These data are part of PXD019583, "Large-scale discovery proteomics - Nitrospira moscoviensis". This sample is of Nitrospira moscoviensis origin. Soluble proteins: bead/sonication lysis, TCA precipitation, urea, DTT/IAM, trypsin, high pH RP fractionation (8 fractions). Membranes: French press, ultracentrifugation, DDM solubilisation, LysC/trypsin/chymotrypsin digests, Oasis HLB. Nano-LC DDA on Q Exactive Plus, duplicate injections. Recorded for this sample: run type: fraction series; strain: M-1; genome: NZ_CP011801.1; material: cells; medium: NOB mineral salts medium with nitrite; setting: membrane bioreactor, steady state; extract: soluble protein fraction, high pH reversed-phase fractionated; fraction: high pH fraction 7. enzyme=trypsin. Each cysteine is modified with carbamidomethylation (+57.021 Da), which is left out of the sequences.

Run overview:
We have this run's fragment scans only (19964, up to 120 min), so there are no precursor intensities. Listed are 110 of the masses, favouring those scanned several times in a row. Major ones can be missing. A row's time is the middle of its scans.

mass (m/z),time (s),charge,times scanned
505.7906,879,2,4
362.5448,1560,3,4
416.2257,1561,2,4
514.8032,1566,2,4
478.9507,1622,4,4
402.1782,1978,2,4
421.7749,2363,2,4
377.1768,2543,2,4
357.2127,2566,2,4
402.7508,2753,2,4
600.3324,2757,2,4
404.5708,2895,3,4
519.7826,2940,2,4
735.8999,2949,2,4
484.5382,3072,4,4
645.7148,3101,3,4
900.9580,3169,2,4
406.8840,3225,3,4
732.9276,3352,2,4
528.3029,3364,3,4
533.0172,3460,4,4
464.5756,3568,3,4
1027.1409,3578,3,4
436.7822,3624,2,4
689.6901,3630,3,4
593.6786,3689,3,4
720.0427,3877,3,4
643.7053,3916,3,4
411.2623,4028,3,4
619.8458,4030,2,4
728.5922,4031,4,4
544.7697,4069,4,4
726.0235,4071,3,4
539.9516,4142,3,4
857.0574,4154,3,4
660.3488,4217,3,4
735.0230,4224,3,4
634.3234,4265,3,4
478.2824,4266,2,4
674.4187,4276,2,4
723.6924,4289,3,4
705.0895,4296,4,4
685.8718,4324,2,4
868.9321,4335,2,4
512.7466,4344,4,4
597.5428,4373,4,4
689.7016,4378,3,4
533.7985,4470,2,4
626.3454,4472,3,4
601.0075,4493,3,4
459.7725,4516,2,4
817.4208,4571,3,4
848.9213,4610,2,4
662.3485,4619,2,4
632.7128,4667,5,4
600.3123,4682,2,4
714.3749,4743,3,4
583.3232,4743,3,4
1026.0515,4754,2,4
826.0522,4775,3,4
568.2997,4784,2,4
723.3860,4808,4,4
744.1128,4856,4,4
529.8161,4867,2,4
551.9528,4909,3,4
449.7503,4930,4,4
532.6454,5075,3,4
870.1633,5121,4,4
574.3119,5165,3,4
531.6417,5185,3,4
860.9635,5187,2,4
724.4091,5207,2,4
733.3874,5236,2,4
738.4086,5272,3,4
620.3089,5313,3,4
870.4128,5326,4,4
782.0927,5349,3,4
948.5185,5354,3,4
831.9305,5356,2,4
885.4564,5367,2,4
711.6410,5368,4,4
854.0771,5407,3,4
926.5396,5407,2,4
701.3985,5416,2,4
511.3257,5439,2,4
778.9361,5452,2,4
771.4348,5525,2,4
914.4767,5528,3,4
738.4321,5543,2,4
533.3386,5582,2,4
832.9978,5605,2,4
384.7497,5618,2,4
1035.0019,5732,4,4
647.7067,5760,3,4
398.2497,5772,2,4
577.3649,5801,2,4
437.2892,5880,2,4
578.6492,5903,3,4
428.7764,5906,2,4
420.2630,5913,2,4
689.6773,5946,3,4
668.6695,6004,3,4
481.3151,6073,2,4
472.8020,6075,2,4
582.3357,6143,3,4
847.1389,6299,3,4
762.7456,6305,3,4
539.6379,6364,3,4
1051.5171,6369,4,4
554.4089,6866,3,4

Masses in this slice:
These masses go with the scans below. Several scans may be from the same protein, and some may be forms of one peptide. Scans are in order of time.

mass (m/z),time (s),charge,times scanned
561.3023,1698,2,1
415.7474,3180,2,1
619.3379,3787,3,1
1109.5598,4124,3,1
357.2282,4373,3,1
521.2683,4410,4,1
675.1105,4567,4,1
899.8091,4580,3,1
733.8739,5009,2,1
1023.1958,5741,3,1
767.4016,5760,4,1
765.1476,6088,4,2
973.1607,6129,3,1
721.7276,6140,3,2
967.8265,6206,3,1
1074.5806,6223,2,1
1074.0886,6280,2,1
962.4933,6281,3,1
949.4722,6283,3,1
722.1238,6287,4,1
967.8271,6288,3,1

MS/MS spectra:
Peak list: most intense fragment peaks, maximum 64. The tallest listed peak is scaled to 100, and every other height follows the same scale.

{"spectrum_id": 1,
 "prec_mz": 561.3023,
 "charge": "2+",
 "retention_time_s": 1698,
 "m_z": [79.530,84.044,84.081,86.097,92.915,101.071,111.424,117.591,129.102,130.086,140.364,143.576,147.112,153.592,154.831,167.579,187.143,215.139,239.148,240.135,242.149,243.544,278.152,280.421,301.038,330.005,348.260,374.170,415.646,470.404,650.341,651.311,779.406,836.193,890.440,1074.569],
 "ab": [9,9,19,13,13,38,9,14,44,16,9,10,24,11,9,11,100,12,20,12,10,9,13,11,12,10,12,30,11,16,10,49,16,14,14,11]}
Match: TLQKPFEMK (0.99)
Protein: Signal transduction response regulator, receiver domain (NITMOv2_0172, A0A0K2G7M4)
Ions assigned: 84.044 [imm. E-H2O], 84.081 [imm. K-NH3], 86.097 [imm. L/I], 101.071 [imm. Q], 129.102 [y1-H2O], 130.086 [y1-NH3], 147.112 [y1], 187.143 [a2], 215.139 [b2], 278.152 [y2], 374.170 [int PFE], 651.311 [y5], 779.406 [y6], 890.440 [y7-NH3]

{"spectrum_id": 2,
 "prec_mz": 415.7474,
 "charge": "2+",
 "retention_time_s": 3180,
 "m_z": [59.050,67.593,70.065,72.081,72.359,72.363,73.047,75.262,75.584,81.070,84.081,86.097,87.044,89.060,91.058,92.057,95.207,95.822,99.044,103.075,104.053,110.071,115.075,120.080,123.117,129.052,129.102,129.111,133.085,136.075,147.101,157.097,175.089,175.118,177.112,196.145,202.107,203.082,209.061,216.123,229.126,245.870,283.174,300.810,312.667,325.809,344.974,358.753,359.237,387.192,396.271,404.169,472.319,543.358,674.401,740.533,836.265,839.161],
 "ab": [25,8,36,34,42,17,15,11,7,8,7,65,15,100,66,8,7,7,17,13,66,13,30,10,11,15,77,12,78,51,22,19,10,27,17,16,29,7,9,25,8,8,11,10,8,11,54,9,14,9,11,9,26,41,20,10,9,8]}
Match: GVMALLAR (0.99)
Protein: Uroporphyrin-III C-methyltransferase (cbiG, A0A0K2GBQ5)
Ions assigned: 72.081 [imm. V], 86.097 [imm. L/I], 104.053 [imm. M], 129.102 [a2], 157.097 [b2], 175.118 [y1], 229.126 [y2-NH3], 359.237 [y3], 472.319 [y4], 543.358 [y5], 674.401 [y6]

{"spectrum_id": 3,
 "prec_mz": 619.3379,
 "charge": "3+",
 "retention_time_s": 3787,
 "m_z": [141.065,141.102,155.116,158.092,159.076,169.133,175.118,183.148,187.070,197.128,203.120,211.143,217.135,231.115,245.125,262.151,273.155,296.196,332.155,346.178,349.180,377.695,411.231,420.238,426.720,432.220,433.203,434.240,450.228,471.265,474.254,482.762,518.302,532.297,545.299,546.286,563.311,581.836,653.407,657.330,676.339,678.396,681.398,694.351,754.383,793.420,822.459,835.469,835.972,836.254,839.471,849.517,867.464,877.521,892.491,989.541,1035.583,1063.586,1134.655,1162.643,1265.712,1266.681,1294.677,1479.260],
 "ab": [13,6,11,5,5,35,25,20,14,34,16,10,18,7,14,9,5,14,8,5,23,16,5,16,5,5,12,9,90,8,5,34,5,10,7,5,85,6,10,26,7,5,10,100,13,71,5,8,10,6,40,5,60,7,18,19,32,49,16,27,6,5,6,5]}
Match: ADSNLRPIPVVMLTSSR (0.99)
Protein: Signal transduction response regulator, receiver domain (NITMOv2_0154, A0A0K2G6V8)
Ions assigned: 158.092 [y1-NH3], 159.076 [a2], 169.133 [int PV-CO], 175.118 [y1], 183.148 [int PI-CO], 187.070 [b2], 197.128 [int PV], 203.120 [int VM-CO], 211.143 [int PI], 231.115 [int VM], 245.125 [y2-NH3], 262.151 [y2], 273.155 [y5-H2O(2+)], 296.196 [int PVV], 332.155 [y3-NH3], 346.178 [int MLT], 349.180 [y3], 377.695 [b7(2+)], 432.220 [y4-H2O], 433.203 [y4-NH3], 434.240 [b8(2+)], 450.228 [y4], 471.265 [int SNLR], 474.254 [b9-NH3(2+)], 482.762 [b9(2+)], 532.297 [b10(2+)], 545.299 [y5-H2O], 546.286 [y5-NH3], 563.311 [y5], 581.836 [b11(2+)], 657.330 [b6], 676.339 [y6-H2O], 678.396 [y12(2+)], 694.351 [y6], 754.383 [b7], 793.420 [y7], 835.469 [y15(2+)], 835.972 [y15(2+) iso1], 839.471 [a8], 867.464 [b8], 892.491 [y8], 989.541 [y9], 1063.586 [b10], 1134.655 [a11], 1162.643 [b11]

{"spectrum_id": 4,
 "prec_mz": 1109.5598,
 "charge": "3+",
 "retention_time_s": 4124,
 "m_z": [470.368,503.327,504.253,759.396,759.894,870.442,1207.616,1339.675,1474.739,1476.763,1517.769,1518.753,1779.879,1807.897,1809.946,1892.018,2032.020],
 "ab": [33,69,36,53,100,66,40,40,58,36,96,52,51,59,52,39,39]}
Match: no confident match

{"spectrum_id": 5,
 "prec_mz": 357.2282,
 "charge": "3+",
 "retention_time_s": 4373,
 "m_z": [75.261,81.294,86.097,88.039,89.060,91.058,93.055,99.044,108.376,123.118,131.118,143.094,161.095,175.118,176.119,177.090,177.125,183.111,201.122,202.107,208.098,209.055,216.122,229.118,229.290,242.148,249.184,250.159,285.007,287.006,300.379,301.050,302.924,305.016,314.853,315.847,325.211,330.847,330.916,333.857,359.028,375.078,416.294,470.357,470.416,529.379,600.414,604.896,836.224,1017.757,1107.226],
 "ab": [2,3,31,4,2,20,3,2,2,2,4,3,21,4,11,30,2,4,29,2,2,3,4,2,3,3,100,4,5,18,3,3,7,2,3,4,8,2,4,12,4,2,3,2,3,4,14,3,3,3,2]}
Match: DLLQALLKR (0.99)
Protein: Putative Guanyl-specific ribonuclease Sa3 (NITMOv2_4608, A0A0K2GJ64)
Ions assigned: 86.097 [imm. L/I], 88.039 [a1], 175.118 [y1], 201.122 [a2], 229.118 [b2], 416.294 [y3], 529.379 [y4], 600.414 [y5]

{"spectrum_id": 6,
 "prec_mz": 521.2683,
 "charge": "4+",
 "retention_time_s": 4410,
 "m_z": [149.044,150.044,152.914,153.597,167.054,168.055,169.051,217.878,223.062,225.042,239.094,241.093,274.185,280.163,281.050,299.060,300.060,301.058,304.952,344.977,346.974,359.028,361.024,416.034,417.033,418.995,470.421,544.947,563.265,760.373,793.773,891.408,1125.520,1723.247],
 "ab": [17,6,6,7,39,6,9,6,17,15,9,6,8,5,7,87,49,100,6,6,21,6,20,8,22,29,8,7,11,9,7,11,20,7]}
Match: FGIDPSLKVPHMGWNEVR (0.60)
Protein: Imidazole glycerol phosphate synthase subunit HisH (hisH, A0A0K2G8K5), if the peptide is right
Ions assigned: 274.185 [y2], 563.265 [y9(2+)], 760.373 [y6], 891.408 [y7], 1125.520 [y9]

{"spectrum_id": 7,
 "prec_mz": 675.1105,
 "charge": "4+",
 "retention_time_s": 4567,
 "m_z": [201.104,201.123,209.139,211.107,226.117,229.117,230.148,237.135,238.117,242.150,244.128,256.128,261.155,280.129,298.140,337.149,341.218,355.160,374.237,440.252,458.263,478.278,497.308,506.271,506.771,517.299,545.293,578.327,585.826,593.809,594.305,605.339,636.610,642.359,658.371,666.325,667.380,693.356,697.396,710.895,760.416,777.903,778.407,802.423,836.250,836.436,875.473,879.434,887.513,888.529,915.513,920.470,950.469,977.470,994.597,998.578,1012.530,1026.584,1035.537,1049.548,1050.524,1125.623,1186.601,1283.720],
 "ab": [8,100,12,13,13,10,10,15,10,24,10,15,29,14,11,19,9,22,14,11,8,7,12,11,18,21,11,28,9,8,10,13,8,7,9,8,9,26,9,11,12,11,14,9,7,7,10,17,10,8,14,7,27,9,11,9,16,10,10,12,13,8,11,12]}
Match: EVSGIPRPGHIPSAIHVAWN[Deamidated]GFLNK (0.90)
Protein: Sulfurtransferase (NITMOv2_3597, A0A0K2GGM9)
Ions assigned: 201.123 [a2], 209.139 [int HV-CO], 211.107 [b2-H2O], 229.117 [b2], 237.135 [int HV], 238.117 [int PSA-H2O], 244.128 [y2-NH3], 256.128 [int PSA], 261.155 [y2], 298.140 [b3-H2O], 355.160 [b4-H2O], 374.237 [y3], 506.271 [int PSAIH], 506.771 [b10-H2O(2+)], 545.293 [int PRPGH], 578.327 [y5], 593.809 [y10(2+)], 594.305 [y10(2+) iso1], 605.339 [int PSAIHV], 658.371 [int PRPGHI], 693.356 [y6], 777.903 [y14(2+)], 778.407 [y14(2+) iso1], 875.473 [b9-H2O], 879.434 [y7], 950.469 [y8], 1012.530 [b10-H2O], 1049.548 [y9], 1125.623 [b11-H2O], 1186.601 [y10]

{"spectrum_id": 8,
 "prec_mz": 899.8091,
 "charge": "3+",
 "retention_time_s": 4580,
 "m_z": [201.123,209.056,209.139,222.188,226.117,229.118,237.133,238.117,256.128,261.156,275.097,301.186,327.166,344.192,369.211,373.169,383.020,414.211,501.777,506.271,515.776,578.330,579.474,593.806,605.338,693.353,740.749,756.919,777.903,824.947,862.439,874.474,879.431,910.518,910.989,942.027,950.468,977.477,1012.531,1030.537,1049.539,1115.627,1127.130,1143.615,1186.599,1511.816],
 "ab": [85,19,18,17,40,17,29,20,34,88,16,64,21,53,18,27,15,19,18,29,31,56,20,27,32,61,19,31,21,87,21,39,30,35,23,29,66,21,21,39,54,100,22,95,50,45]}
Same neutral mass as scan 7, at another charge and at about the same time. Recurring here: that scan's y5, y6, y7, y8, y9, y10, y10(2+) and y14(2+).
Match: EVSGIPRPGHIPSAIHVAWN[Deamidated]GFLNK (0.90)
Protein: Sulfurtransferase (NITMOv2_3597, A0A0K2GGM9)
Ions assigned: 201.123 [a2], 209.139 [int HV-CO], 229.118 [b2], 237.133 [int HV], 238.117 [int PSA-H2O], 256.128 [int PSA], 261.156 [y2], 369.211 [int IPSA], 373.169 [b4], 506.271 [int PSAIH], 515.776 [b10(2+)], 578.330 [y5], 593.806 [y10(2+)], 605.338 [int PSAIHV], 693.353 [y6], 777.903 [y14(2+)], 824.947 [b16(2+)], 874.474 [b17(2+)], 879.431 [y7], 950.468 [y8], 1012.531 [b10-H2O], 1030.537 [b10], 1049.539 [y9], 1115.627 [a11], 1143.615 [b11], 1186.599 [y10], 1511.816 [b15]

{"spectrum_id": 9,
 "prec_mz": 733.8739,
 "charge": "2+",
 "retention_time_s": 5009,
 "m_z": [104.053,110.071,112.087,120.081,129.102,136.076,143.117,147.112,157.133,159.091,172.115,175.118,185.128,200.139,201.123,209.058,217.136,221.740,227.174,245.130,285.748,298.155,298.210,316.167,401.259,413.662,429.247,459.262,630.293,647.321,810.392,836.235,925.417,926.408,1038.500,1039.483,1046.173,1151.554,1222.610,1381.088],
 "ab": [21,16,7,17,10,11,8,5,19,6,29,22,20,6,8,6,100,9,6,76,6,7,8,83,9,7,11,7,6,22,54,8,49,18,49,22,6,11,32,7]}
Match: MIAIIDYGMGNLR (0.99)
Protein: Imidazole glycerol phosphate synthase subunit HisH (hisH, A0A0K2G8K5)
Ions assigned: 104.053 [imm. M], 112.087 [imm. R-NH3], 136.076 [imm. Y], 157.133 [int IA-CO], 175.118 [y1], 185.128 [int IA], 217.136 [a2], 227.174 [int II], 245.130 [b2], 298.155 [b3-H2O], 298.210 [int IAI], 316.167 [b3], 401.259 [a4], 429.247 [b4], 459.262 [y4], 630.293 [y6-NH3], 647.321 [y6], 810.392 [y7], 925.417 [y8], 1038.500 [y9], 1222.610 [y11]

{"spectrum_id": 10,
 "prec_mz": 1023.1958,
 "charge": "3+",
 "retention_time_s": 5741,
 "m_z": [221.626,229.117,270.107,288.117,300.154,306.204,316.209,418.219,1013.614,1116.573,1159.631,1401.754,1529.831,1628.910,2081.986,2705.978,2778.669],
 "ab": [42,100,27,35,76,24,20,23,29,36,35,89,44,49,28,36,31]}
Match: DLAESYALGAN[Deamidated]AYVVKPVEFHQFLSAVK (0.55)
Protein: Signal transduction response regulator, receiver domain (NITMOv2_0154, A0A0K2G6V8), if the peptide is right
Ions assigned: 229.117 [b2], 270.107 [int AES-H2O], 288.117 [int AES], 300.154 [b3], 1159.631 [y21(2+)], 1401.754 [y12], 1529.831 [y13], 1628.910 [y14]

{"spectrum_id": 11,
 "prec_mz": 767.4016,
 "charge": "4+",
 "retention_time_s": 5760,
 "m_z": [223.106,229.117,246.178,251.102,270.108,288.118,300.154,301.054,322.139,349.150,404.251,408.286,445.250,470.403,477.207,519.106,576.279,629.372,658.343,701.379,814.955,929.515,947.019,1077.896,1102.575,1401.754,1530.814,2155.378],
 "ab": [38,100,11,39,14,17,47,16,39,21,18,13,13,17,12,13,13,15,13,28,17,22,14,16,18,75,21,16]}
Match: DLAESYALGANAYVVKPVEFHQFLSAVK (0.90)
Protein: Signal transduction response regulator, receiver domain (NITMOv2_0154, A0A0K2G6V8)
Ions assigned: 223.106 [int SY-CO], 229.117 [b2], 246.178 [y2], 251.102 [int SY], 270.108 [int AES-H2O], 288.118 [int AES], 300.154 [b3], 322.139 [int SYA], 349.150 [int NAY], 404.251 [y4], 701.379 [y12(2+)], 814.955 [y14(2+)], 929.515 [y8], 1102.575 [y20(2+)], 1401.754 [y12]

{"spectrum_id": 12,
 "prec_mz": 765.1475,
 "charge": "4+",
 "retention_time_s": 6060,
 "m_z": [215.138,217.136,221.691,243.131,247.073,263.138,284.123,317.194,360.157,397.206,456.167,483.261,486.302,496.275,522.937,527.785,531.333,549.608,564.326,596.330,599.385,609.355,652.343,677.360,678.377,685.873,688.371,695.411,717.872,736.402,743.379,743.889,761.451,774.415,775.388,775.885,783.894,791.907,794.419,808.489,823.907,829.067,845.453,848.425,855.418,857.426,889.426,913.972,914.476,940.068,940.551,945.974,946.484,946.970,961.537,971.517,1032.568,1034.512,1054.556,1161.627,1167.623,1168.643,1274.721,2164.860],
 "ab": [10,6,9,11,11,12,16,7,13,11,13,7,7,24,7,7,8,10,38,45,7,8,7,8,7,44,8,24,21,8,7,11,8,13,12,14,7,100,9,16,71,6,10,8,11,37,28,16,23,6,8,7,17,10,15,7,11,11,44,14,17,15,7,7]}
Match: AKPADLVIMDILMPDQDGLESIM[Oxidation]TLRR (0.90)
Protein: Signal transduction response regulator, receiver domain (NITMOv2_0172, A0A0K2G7M4)
Ions assigned: 284.123 [int PAD], 360.157 [int IMD], 397.206 [int PADL], 456.167 [int PDQD], 483.261 [b5], 496.275 [int PADLV], 527.785 [b10(2+)], 549.608 [y14(3+)], 596.330 [b6], 609.355 [int PADLVI], 678.377 [b7-NH3], 685.873 [y12-CH4SO(2+)], 695.411 [b7], 717.872 [y12(2+)], 743.379 [y13-CH4SO(2+)], 775.388 [y13(2+)], 775.885 [y13(2+) iso1], 791.907 [y14-CH4SO(2+)], 808.489 [b8], 823.907 [y14(2+)], 857.426 [y15-CH4SO(2+)], 889.426 [y15(2+)], 913.972 [y16-CH4SO(2+)], 914.476 [y16-CH4SO(2+) iso1], 945.974 [y16(2+)], 1054.556 [b10], 1167.623 [b11]

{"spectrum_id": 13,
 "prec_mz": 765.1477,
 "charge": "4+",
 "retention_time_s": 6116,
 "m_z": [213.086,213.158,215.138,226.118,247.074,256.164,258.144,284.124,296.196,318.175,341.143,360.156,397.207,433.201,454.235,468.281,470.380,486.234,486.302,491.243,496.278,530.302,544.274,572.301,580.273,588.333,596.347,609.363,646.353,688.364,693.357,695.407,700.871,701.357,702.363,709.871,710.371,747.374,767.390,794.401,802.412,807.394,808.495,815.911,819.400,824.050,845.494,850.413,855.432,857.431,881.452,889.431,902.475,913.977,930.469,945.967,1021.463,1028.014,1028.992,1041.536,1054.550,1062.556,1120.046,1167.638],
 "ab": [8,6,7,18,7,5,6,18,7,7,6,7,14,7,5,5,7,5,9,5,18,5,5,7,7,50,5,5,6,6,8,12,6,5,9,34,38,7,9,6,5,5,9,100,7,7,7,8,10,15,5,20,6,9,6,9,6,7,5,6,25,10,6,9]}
Same precursor as scan 12. A modification may sit on another residue here, which would move the fragments between the two sites. Shared peaks include that scan's b7, b8, b10, b11, y15(2+) and y16(2+).
Match: AKPADLVIMDILM[Oxidation]PDQDGLESIMTLRR (0.90)
Protein: Signal transduction response regulator, receiver domain (NITMOv2_0172, A0A0K2G7M4)
Ions assigned: 213.086 [int PD], 213.158 [int LV], 215.138 [int TL], 247.074 [int MD], 284.124 [int PAD], 341.143 [int PDQ], 360.156 [int IMD], 397.207 [int PADL], 496.278 [int PADLV], 544.274 [y14(3+)], 588.333 [y10(2+)], 596.347 [b6], 609.363 [int PADLVI], 695.407 [b7], 700.871 [y12-H2O(2+)], 701.357 [y12-NH3(2+)], 709.871 [y12(2+)], 710.371 [y12(2+) iso1], 767.390 [y13(2+)], 807.394 [y14-NH3(2+)], 808.495 [b8], 815.911 [y14(2+)], 857.431 [y15-CH4SO(2+)], 889.431 [y15(2+)], 913.977 [y16-CH4SO(2+)], 945.967 [y16(2+)], 1054.550 [b10], 1167.638 [b11]

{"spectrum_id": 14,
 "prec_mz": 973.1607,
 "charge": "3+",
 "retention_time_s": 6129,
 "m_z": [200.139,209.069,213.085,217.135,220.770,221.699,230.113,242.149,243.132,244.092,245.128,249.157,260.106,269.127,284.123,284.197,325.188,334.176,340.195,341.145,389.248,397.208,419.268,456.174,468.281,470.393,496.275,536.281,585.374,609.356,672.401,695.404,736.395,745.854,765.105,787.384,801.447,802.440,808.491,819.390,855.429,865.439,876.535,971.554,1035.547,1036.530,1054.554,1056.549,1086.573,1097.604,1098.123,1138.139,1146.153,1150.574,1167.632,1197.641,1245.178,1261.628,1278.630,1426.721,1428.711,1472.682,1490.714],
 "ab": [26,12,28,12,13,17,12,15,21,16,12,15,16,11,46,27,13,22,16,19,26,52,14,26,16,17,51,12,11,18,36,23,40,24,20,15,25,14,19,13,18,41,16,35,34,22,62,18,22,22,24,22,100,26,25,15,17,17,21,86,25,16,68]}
Compared with scan 12, this peptide measures about 140.10 Da lighter. The peaks in common include that scan's b7, b8, b10 and b11. Moved by the same mass, divided by the ion's charge: scan 12's y15(2+) to 819.390 (y14(2+) here).
Match: AKPADLVIMDILM[Oxidation]PDQDGLESIM[Oxidation]TLR (0.99)
Protein: Signal transduction response regulator, receiver domain (NITMOv2_0172, A0A0K2G7M4)
Ions assigned: 200.139 [b2], 284.123 [int PAD], 325.188 [y5(2+)], 341.145 [int PDQ], 389.248 [y3], 397.208 [int PADL], 496.275 [int PADLV], 536.281 [y4], 609.356 [int PADLVI], 672.401 [y6-CH4SO], 695.404 [b7], 736.395 [y6], 745.854 [y13(2+)], 801.447 [y7-CH4SO], 808.491 [b8], 819.390 [y14(2+)], 865.439 [y7], 971.554 [y9-CH4SO], 1035.547 [y9], 1036.530 [b10-H2O], 1054.554 [b10], 1086.573 [y10-CH4SO], 1150.574 [y10], 1167.632 [b11], 1278.630 [y11], 1472.682 [y13-H2O], 1490.714 [y13]

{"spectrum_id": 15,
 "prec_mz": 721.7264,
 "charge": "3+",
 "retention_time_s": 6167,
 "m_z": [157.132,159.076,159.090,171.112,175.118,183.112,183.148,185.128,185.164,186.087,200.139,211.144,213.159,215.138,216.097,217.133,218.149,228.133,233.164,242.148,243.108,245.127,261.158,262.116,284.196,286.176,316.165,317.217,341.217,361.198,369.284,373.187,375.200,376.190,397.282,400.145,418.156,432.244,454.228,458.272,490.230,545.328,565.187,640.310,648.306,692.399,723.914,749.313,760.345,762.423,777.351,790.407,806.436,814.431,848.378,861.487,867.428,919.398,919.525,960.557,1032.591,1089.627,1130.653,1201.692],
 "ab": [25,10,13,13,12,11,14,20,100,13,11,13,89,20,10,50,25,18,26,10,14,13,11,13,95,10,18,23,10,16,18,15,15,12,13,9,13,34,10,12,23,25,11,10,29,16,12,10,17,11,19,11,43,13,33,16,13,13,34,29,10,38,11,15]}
Match: VIAITGGSDM[Oxidation]IGILNFLDVAK (0.99)
Protein: Signal transduction response regulator, receiver domain (NITMOv2_0172, A0A0K2G7M4)
Ions assigned: 157.132 [int IA-CO], 159.076 [int TG], 171.112 [int IG], 185.128 [int IA], 185.164 [a2], 200.139 [y2-H2O], 213.159 [b2], 215.138 [int IT], 216.097 [int TGG], 218.149 [y2], 228.133 [int LN], 233.164 [int FL-CO], 261.158 [int FL], 262.116 [int NF], 284.196 [b3], 286.176 [int AIT], 317.217 [y3], 341.217 [int ILN], 369.284 [a4], 375.200 [int LNF], 397.282 [b4], 432.244 [y4], 490.230 [int NFLD], 545.328 [y5], 692.399 [y6], 806.436 [y7], 814.431 [b9], 919.525 [y8], 1089.627 [y10]

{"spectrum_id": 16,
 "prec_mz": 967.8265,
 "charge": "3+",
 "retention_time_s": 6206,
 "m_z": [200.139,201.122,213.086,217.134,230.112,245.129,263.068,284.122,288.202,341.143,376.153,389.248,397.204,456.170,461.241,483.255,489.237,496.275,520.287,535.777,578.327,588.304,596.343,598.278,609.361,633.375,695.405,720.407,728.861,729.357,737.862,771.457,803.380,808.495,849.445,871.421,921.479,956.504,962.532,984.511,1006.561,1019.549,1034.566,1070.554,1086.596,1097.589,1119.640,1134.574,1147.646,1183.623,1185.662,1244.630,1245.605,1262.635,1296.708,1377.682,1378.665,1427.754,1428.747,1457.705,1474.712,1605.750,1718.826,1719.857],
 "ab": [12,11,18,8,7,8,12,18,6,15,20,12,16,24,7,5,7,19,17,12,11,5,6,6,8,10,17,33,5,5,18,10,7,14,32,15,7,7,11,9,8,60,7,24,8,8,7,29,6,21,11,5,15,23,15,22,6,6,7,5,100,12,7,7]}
Relative to scan 14, this peptide measures about 16.00 Da lighter. Shared peaks include scan 14's b2, b7, b8 and y3. Shifted by that mass: that scan's y4 to 520.287, y6 to 720.407, y7 to 849.445, y9 to 1019.549, y10 to 1134.574.
Match: AKPADLVIM[Oxidation]DILMPDQDGLESIMTLR (0.99)
Protein: Signal transduction response regulator, receiver domain (NITMOv2_0172, A0A0K2G7M4)
Ions assigned: 200.139 [b2], 201.122 [int SI], 213.086 [int PD], 217.134 [int LM-CO], 245.129 [int LM], 263.068 [int M[Oxidation]D], 284.122 [int PAD], 288.202 [y2], 341.143 [int PDQ], 376.153 [int IM[Oxidation]D], 389.248 [y3], 397.204 [int PADL], 456.170 [int PDQD], 483.255 [b5], 489.237 [int IM[Oxidation]DI], 496.275 [int PADLV], 520.287 [y4], 535.777 [b10(2+)], 578.327 [b6-H2O], 596.343 [b6], 609.361 [int PADLVI], 633.375 [y5], 695.405 [b7], 720.407 [y6], 728.861 [y13-H2O(2+)], 729.357 [y13-NH3(2+)], 737.862 [y13(2+)], 803.380 [y14(2+)], 808.495 [b8], 849.445 [y7], 962.532 [y8], 1019.549 [y9], 1070.554 [b10], 1119.640 [b11-CH4SO], 1134.574 [y10], 1183.623 [b11], 1244.630 [y11-H2O], 1245.605 [y11-NH3], 1262.635 [y11], 1296.708 [b12], 1377.682 [y12], 1427.754 [b13], 1428.747 [b13 iso1], 1457.705 [y13-NH3], 1474.712 [y13], 1605.750 [y14], 1718.826 [y15]

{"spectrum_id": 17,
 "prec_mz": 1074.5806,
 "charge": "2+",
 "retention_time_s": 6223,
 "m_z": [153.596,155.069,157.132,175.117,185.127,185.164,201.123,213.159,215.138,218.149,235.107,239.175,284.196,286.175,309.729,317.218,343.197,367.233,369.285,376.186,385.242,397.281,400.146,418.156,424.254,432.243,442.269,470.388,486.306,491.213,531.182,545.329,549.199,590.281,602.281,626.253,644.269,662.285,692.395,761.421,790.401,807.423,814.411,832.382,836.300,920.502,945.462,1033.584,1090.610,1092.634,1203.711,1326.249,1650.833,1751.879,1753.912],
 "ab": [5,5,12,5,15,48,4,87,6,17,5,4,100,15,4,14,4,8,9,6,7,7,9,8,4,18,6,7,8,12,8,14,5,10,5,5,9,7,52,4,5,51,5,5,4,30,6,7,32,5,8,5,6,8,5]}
Relative to scan 15, this peptide measures about 15.01 Da lighter. Recurring here: scan 15's b2, b3, b4, y2, y3, y4, y5 and y6.
Match: VIAITGGSDMIGILN[Deamidated]FLDVAK (0.99)
Protein: Signal transduction response regulator, receiver domain (NITMOv2_0172, A0A0K2G7M4)
Ions assigned: 157.132 [int IA-CO], 185.127 [int IA], 185.164 [a2], 201.123 [y2-NH3], 213.159 [b2], 215.138 [int IT], 218.149 [y2], 284.196 [b3], 286.175 [int AIT], 317.218 [y3], 343.197 [int AITG], 369.285 [a4], 376.186 [int LN[Deamidated]F], 397.281 [b4], 432.243 [y4], 491.213 [int N[Deamidated]FLD], 545.329 [y5], 692.395 [y6], 790.401 [y7-NH3], 807.423 [y7], 920.502 [y8], 945.462 [b10], 1033.584 [y9], 1090.610 [y10], 1650.833 [y16], 1751.879 [y17]

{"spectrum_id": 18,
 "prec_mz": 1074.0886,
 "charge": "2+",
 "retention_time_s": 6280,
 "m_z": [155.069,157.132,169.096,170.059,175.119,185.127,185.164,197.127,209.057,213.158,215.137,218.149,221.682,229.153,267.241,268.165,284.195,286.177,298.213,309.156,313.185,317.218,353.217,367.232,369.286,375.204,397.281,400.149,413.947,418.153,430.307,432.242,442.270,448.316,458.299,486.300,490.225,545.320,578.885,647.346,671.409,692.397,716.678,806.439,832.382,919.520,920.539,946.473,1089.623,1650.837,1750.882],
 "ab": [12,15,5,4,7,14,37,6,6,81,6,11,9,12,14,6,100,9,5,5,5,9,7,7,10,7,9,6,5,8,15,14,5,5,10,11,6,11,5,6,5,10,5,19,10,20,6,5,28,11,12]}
Relative to scan 17, this peptide measures about 0.98 Da lighter. Shared peaks include scan 17's b2, b3, b4, y2, y3, y4, y5 and y6. Shifted by that mass: scan 17's y7 to 806.439, y8 to 919.520, y10 to 1089.623, y17 to 1750.882.
Match: VIAITGGSDMIGILNFLDVAK (0.99)
Protein: Signal transduction response regulator, receiver domain (NITMOv2_0172, A0A0K2G7M4)
Ions assigned: 157.132 [int IA-CO], 185.127 [int IA], 185.164 [a2], 197.127 [int IT-H2O], 213.158 [b2], 215.137 [int IT], 218.149 [y2], 268.165 [int AIT-H2O], 284.195 [b3], 286.177 [int AIT], 298.213 [int IAI], 317.218 [y3], 369.286 [a4], 375.204 [int LNF], 397.281 [b4], 432.242 [y4], 490.225 [int NFLD], 545.320 [y5], 692.397 [y6], 806.439 [y7], 919.520 [y8], 1089.623 [y10], 1750.882 [y17]

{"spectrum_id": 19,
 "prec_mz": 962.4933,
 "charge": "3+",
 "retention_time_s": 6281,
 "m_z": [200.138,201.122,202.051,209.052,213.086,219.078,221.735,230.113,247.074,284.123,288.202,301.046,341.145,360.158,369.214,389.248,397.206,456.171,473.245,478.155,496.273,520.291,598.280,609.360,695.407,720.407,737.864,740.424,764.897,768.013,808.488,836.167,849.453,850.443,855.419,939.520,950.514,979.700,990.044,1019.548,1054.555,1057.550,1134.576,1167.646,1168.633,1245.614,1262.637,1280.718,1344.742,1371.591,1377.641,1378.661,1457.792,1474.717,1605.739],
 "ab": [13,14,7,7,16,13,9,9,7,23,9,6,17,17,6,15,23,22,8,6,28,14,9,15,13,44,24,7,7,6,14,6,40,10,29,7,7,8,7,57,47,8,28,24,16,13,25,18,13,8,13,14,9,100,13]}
Relative to scan 16, the neutral mass is about 16.00 Da lighter. The peaks in common include that scan's y6, y7, y9, y10, y11, y13, y13(2+) and y14. Moved by the same mass: that scan's b10 to 1054.555, b11 to 1167.646, b12 to 1280.718.
Match: AKPADLVIMDILMPDQDGLESIMTLR (0.99)
Protein: Signal transduction response regulator, receiver domain (NITMOv2_0172, A0A0K2G7M4)
Ions assigned: 200.138 [b2], 201.122 [int SI], 213.086 [int PD], 219.078 [int MD-CO], 247.074 [int MD], 284.123 [int PAD], 288.202 [y2], 341.145 [int PDQ], 360.158 [int IMD], 389.248 [y3], 397.206 [int PADL], 456.171 [int PDQD], 496.273 [int PADLV], 520.291 [y4], 609.360 [int PADLVI], 695.407 [b7], 720.407 [y6], 737.864 [y13(2+)], 808.488 [b8], 849.453 [y7], 939.520 [b9], 1019.548 [y9], 1054.555 [b10], 1134.576 [y10], 1167.646 [b11], 1245.614 [y11-NH3], 1262.637 [y11], 1280.718 [b12], 1377.641 [y12], 1474.717 [y13], 1605.739 [y14]

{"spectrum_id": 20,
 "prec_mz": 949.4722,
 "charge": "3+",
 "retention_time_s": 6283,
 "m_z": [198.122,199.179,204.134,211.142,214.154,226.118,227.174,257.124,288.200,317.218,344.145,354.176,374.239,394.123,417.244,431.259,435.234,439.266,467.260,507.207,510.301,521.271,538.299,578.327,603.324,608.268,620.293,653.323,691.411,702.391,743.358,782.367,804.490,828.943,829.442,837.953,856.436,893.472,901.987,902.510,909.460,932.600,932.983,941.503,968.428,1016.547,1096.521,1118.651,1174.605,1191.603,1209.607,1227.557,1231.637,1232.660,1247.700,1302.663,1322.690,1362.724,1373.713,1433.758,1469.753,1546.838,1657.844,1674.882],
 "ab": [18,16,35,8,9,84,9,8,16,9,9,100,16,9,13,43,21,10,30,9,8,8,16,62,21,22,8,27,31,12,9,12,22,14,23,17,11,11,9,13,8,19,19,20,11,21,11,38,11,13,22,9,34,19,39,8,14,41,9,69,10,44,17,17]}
Match: not identified

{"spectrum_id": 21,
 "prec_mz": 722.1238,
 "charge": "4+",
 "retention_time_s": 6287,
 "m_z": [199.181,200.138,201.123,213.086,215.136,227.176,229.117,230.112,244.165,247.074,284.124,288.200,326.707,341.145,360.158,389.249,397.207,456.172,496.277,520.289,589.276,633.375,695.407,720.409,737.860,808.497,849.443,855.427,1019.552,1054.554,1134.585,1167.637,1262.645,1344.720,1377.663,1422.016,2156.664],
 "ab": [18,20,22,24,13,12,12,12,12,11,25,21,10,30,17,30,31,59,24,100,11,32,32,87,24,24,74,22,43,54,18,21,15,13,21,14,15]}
Same neutral mass as scan 19, at another charge and at about the same time. Shared peaks include scan 19's y4, y6, y7, y9, y10, y11, y12 and y13(2+).
Match: AKPADLVIMDILMPDQDGLESIMTLR (0.99)
Protein: Signal transduction response regulator, receiver domain (NITMOv2_0172, A0A0K2G7M4)
Ions assigned: 199.181 [int IL-CO], 200.138 [b2], 201.123 [int SI], 213.086 [int PD], 215.136 [int TL], 227.176 [int IL], 229.117 [int DL], 247.074 [int MD], 284.124 [int PAD], 288.200 [y2], 341.145 [int PDQ], 360.158 [int IMD], 389.249 [y3], 397.207 [int PADL], 456.172 [int PDQD], 496.277 [int PADLV], 520.289 [y4], 633.375 [y5], 695.407 [b7], 720.409 [y6], 737.860 [y13(2+)], 808.497 [b8], 849.443 [y7], 1019.552 [y9], 1054.554 [b10], 1134.585 [y10], 1167.637 [b11], 1262.645 [y11], 1377.663 [y12]

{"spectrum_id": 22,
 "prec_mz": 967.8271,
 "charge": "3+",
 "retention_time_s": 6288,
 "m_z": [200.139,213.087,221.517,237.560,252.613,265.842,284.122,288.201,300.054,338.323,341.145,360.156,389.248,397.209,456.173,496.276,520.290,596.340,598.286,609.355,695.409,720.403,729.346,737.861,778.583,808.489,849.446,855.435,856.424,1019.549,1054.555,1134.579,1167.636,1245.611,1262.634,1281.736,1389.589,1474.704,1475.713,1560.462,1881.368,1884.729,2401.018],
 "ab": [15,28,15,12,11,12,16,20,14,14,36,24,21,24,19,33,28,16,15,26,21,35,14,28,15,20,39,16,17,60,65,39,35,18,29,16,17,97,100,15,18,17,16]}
Same precursor as scan 16. A modification may sit on another residue here, which would move the fragments between the two sites. Recurring here: that scan's y4, y6, y7, y9, y10, y11, y13 and y13(2+).
Match: AKPADLVIMDILM[Oxidation]PDQDGLESIMTLR (0.99)
Protein: Signal transduction response regulator, receiver domain (NITMOv2_0172, A0A0K2G7M4)
Ions assigned: 200.139 [b2], 213.087 [int PD], 284.122 [int PAD], 288.201 [y2], 341.145 [int PDQ], 360.156 [int IMD], 389.248 [y3], 397.209 [int PADL], 456.173 [int PDQD], 496.276 [int PADLV], 520.290 [y4], 596.340 [b6], 609.355 [int PADLVI], 695.409 [b7], 720.403 [y6], 729.346 [y13-NH3(2+)], 737.861 [y13(2+)], 808.489 [b8], 849.446 [y7], 1019.549 [y9], 1054.555 [b10], 1134.579 [y10], 1167.636 [b11], 1245.611 [y11-NH3], 1262.634 [y11], 1474.704 [y13], 1475.713 [y13 iso1]

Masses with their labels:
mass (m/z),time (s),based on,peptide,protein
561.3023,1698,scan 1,TLQKPFEMK,"Signal transduction response regulator, receiver domain (A0A0K2G7M4)"
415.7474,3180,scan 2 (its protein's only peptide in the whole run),GVMALLAR,cbiG (rests on one peptide)
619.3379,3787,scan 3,ADSNLRPIPVVMLTSSR,"Signal transduction response regulator, receiver domain (A0A0K2G6V8)"
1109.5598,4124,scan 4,unassigned,-
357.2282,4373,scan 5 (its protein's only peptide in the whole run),DLLQALLKR,Putative Guanyl-specific ribonuclease Sa3 (A0A0K2GJ64) (rests on one peptide)
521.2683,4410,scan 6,FGIDPSLKVPHMGWNEVR (uncertain),"hisH, if the peptide is right"
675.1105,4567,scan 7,EVSGIPRPGHIPSAIHVAWN[Deamidated]GFLNK,Sulfurtransferase (A0A0K2GGM9)
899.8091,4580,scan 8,EVSGIPRPGHIPSAIHVAWN[Deamidated]GFLNK,Sulfurtransferase (A0A0K2GGM9)
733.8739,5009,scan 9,MIAIIDYGMGNLR,hisH
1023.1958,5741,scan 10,DLAESYALGAN[Deamidated]AYVVKPVEFHQFLSAVK (uncertain),"Signal transduction response regulator, receiver domain (A0A0K2G6V8), if the peptide is right"
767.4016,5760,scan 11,DLAESYALGANAYVVKPVEFHQFLSAVK,"Signal transduction response regulator, receiver domain (A0A0K2G6V8)"
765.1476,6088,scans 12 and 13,AKPADLVIMDILMPDQDGLESIM[Oxidation]TLRR,"Signal transduction response regulator, receiver domain (A0A0K2G7M4)"
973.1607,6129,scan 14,AKPADLVIMDILM[Oxidation]PDQDGLESIM[Oxidation]TLR,"Signal transduction response regulator, receiver domain (A0A0K2G7M4)"
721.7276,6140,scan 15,VIAITGGSDM[Oxidation]IGILNFLDVAK,"Signal transduction response regulator, receiver domain (A0A0K2G7M4)"
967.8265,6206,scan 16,AKPADLVIM[Oxidation]DILMPDQDGLESIMTLR,"Signal transduction response regulator, receiver domain (A0A0K2G7M4)"
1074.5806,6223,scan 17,VIAITGGSDMIGILN[Deamidated]FLDVAK,"Signal transduction response regulator, receiver domain (A0A0K2G7M4)"
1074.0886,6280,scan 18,VIAITGGSDMIGILNFLDVAK,"Signal transduction response regulator, receiver domain (A0A0K2G7M4)"
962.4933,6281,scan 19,AKPADLVIMDILMPDQDGLESIMTLR,"Signal transduction response regulator, receiver domain (A0A0K2G7M4)"
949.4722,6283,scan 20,unassigned,-
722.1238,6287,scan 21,AKPADLVIMDILMPDQDGLESIMTLR,"Signal transduction response regulator, receiver domain (A0A0K2G7M4)"
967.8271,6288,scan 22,AKPADLVIMDILM[Oxidation]PDQDGLESIMTLR,"Signal transduction response regulator, receiver domain (A0A0K2G7M4)"

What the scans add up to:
- Scans 1, 12, 13, 14, 15, 16, 17, 18, 19, 21 and 22: 4 peptides of Signal transduction response regulator, receiver domain (NITMOv2_0172, A0A0K2G7M4). These scans cover residues 43-69, 76-96 and 103-111 of its 123 residues.
- Scans 3 and 11: 2 peptides of Signal transduction response regulator, receiver domain (NITMOv2_0154, A0A0K2G6V8). These scans cover residues 83-99 and 103-130 of its 151 residues. Scan 10 may belong here too.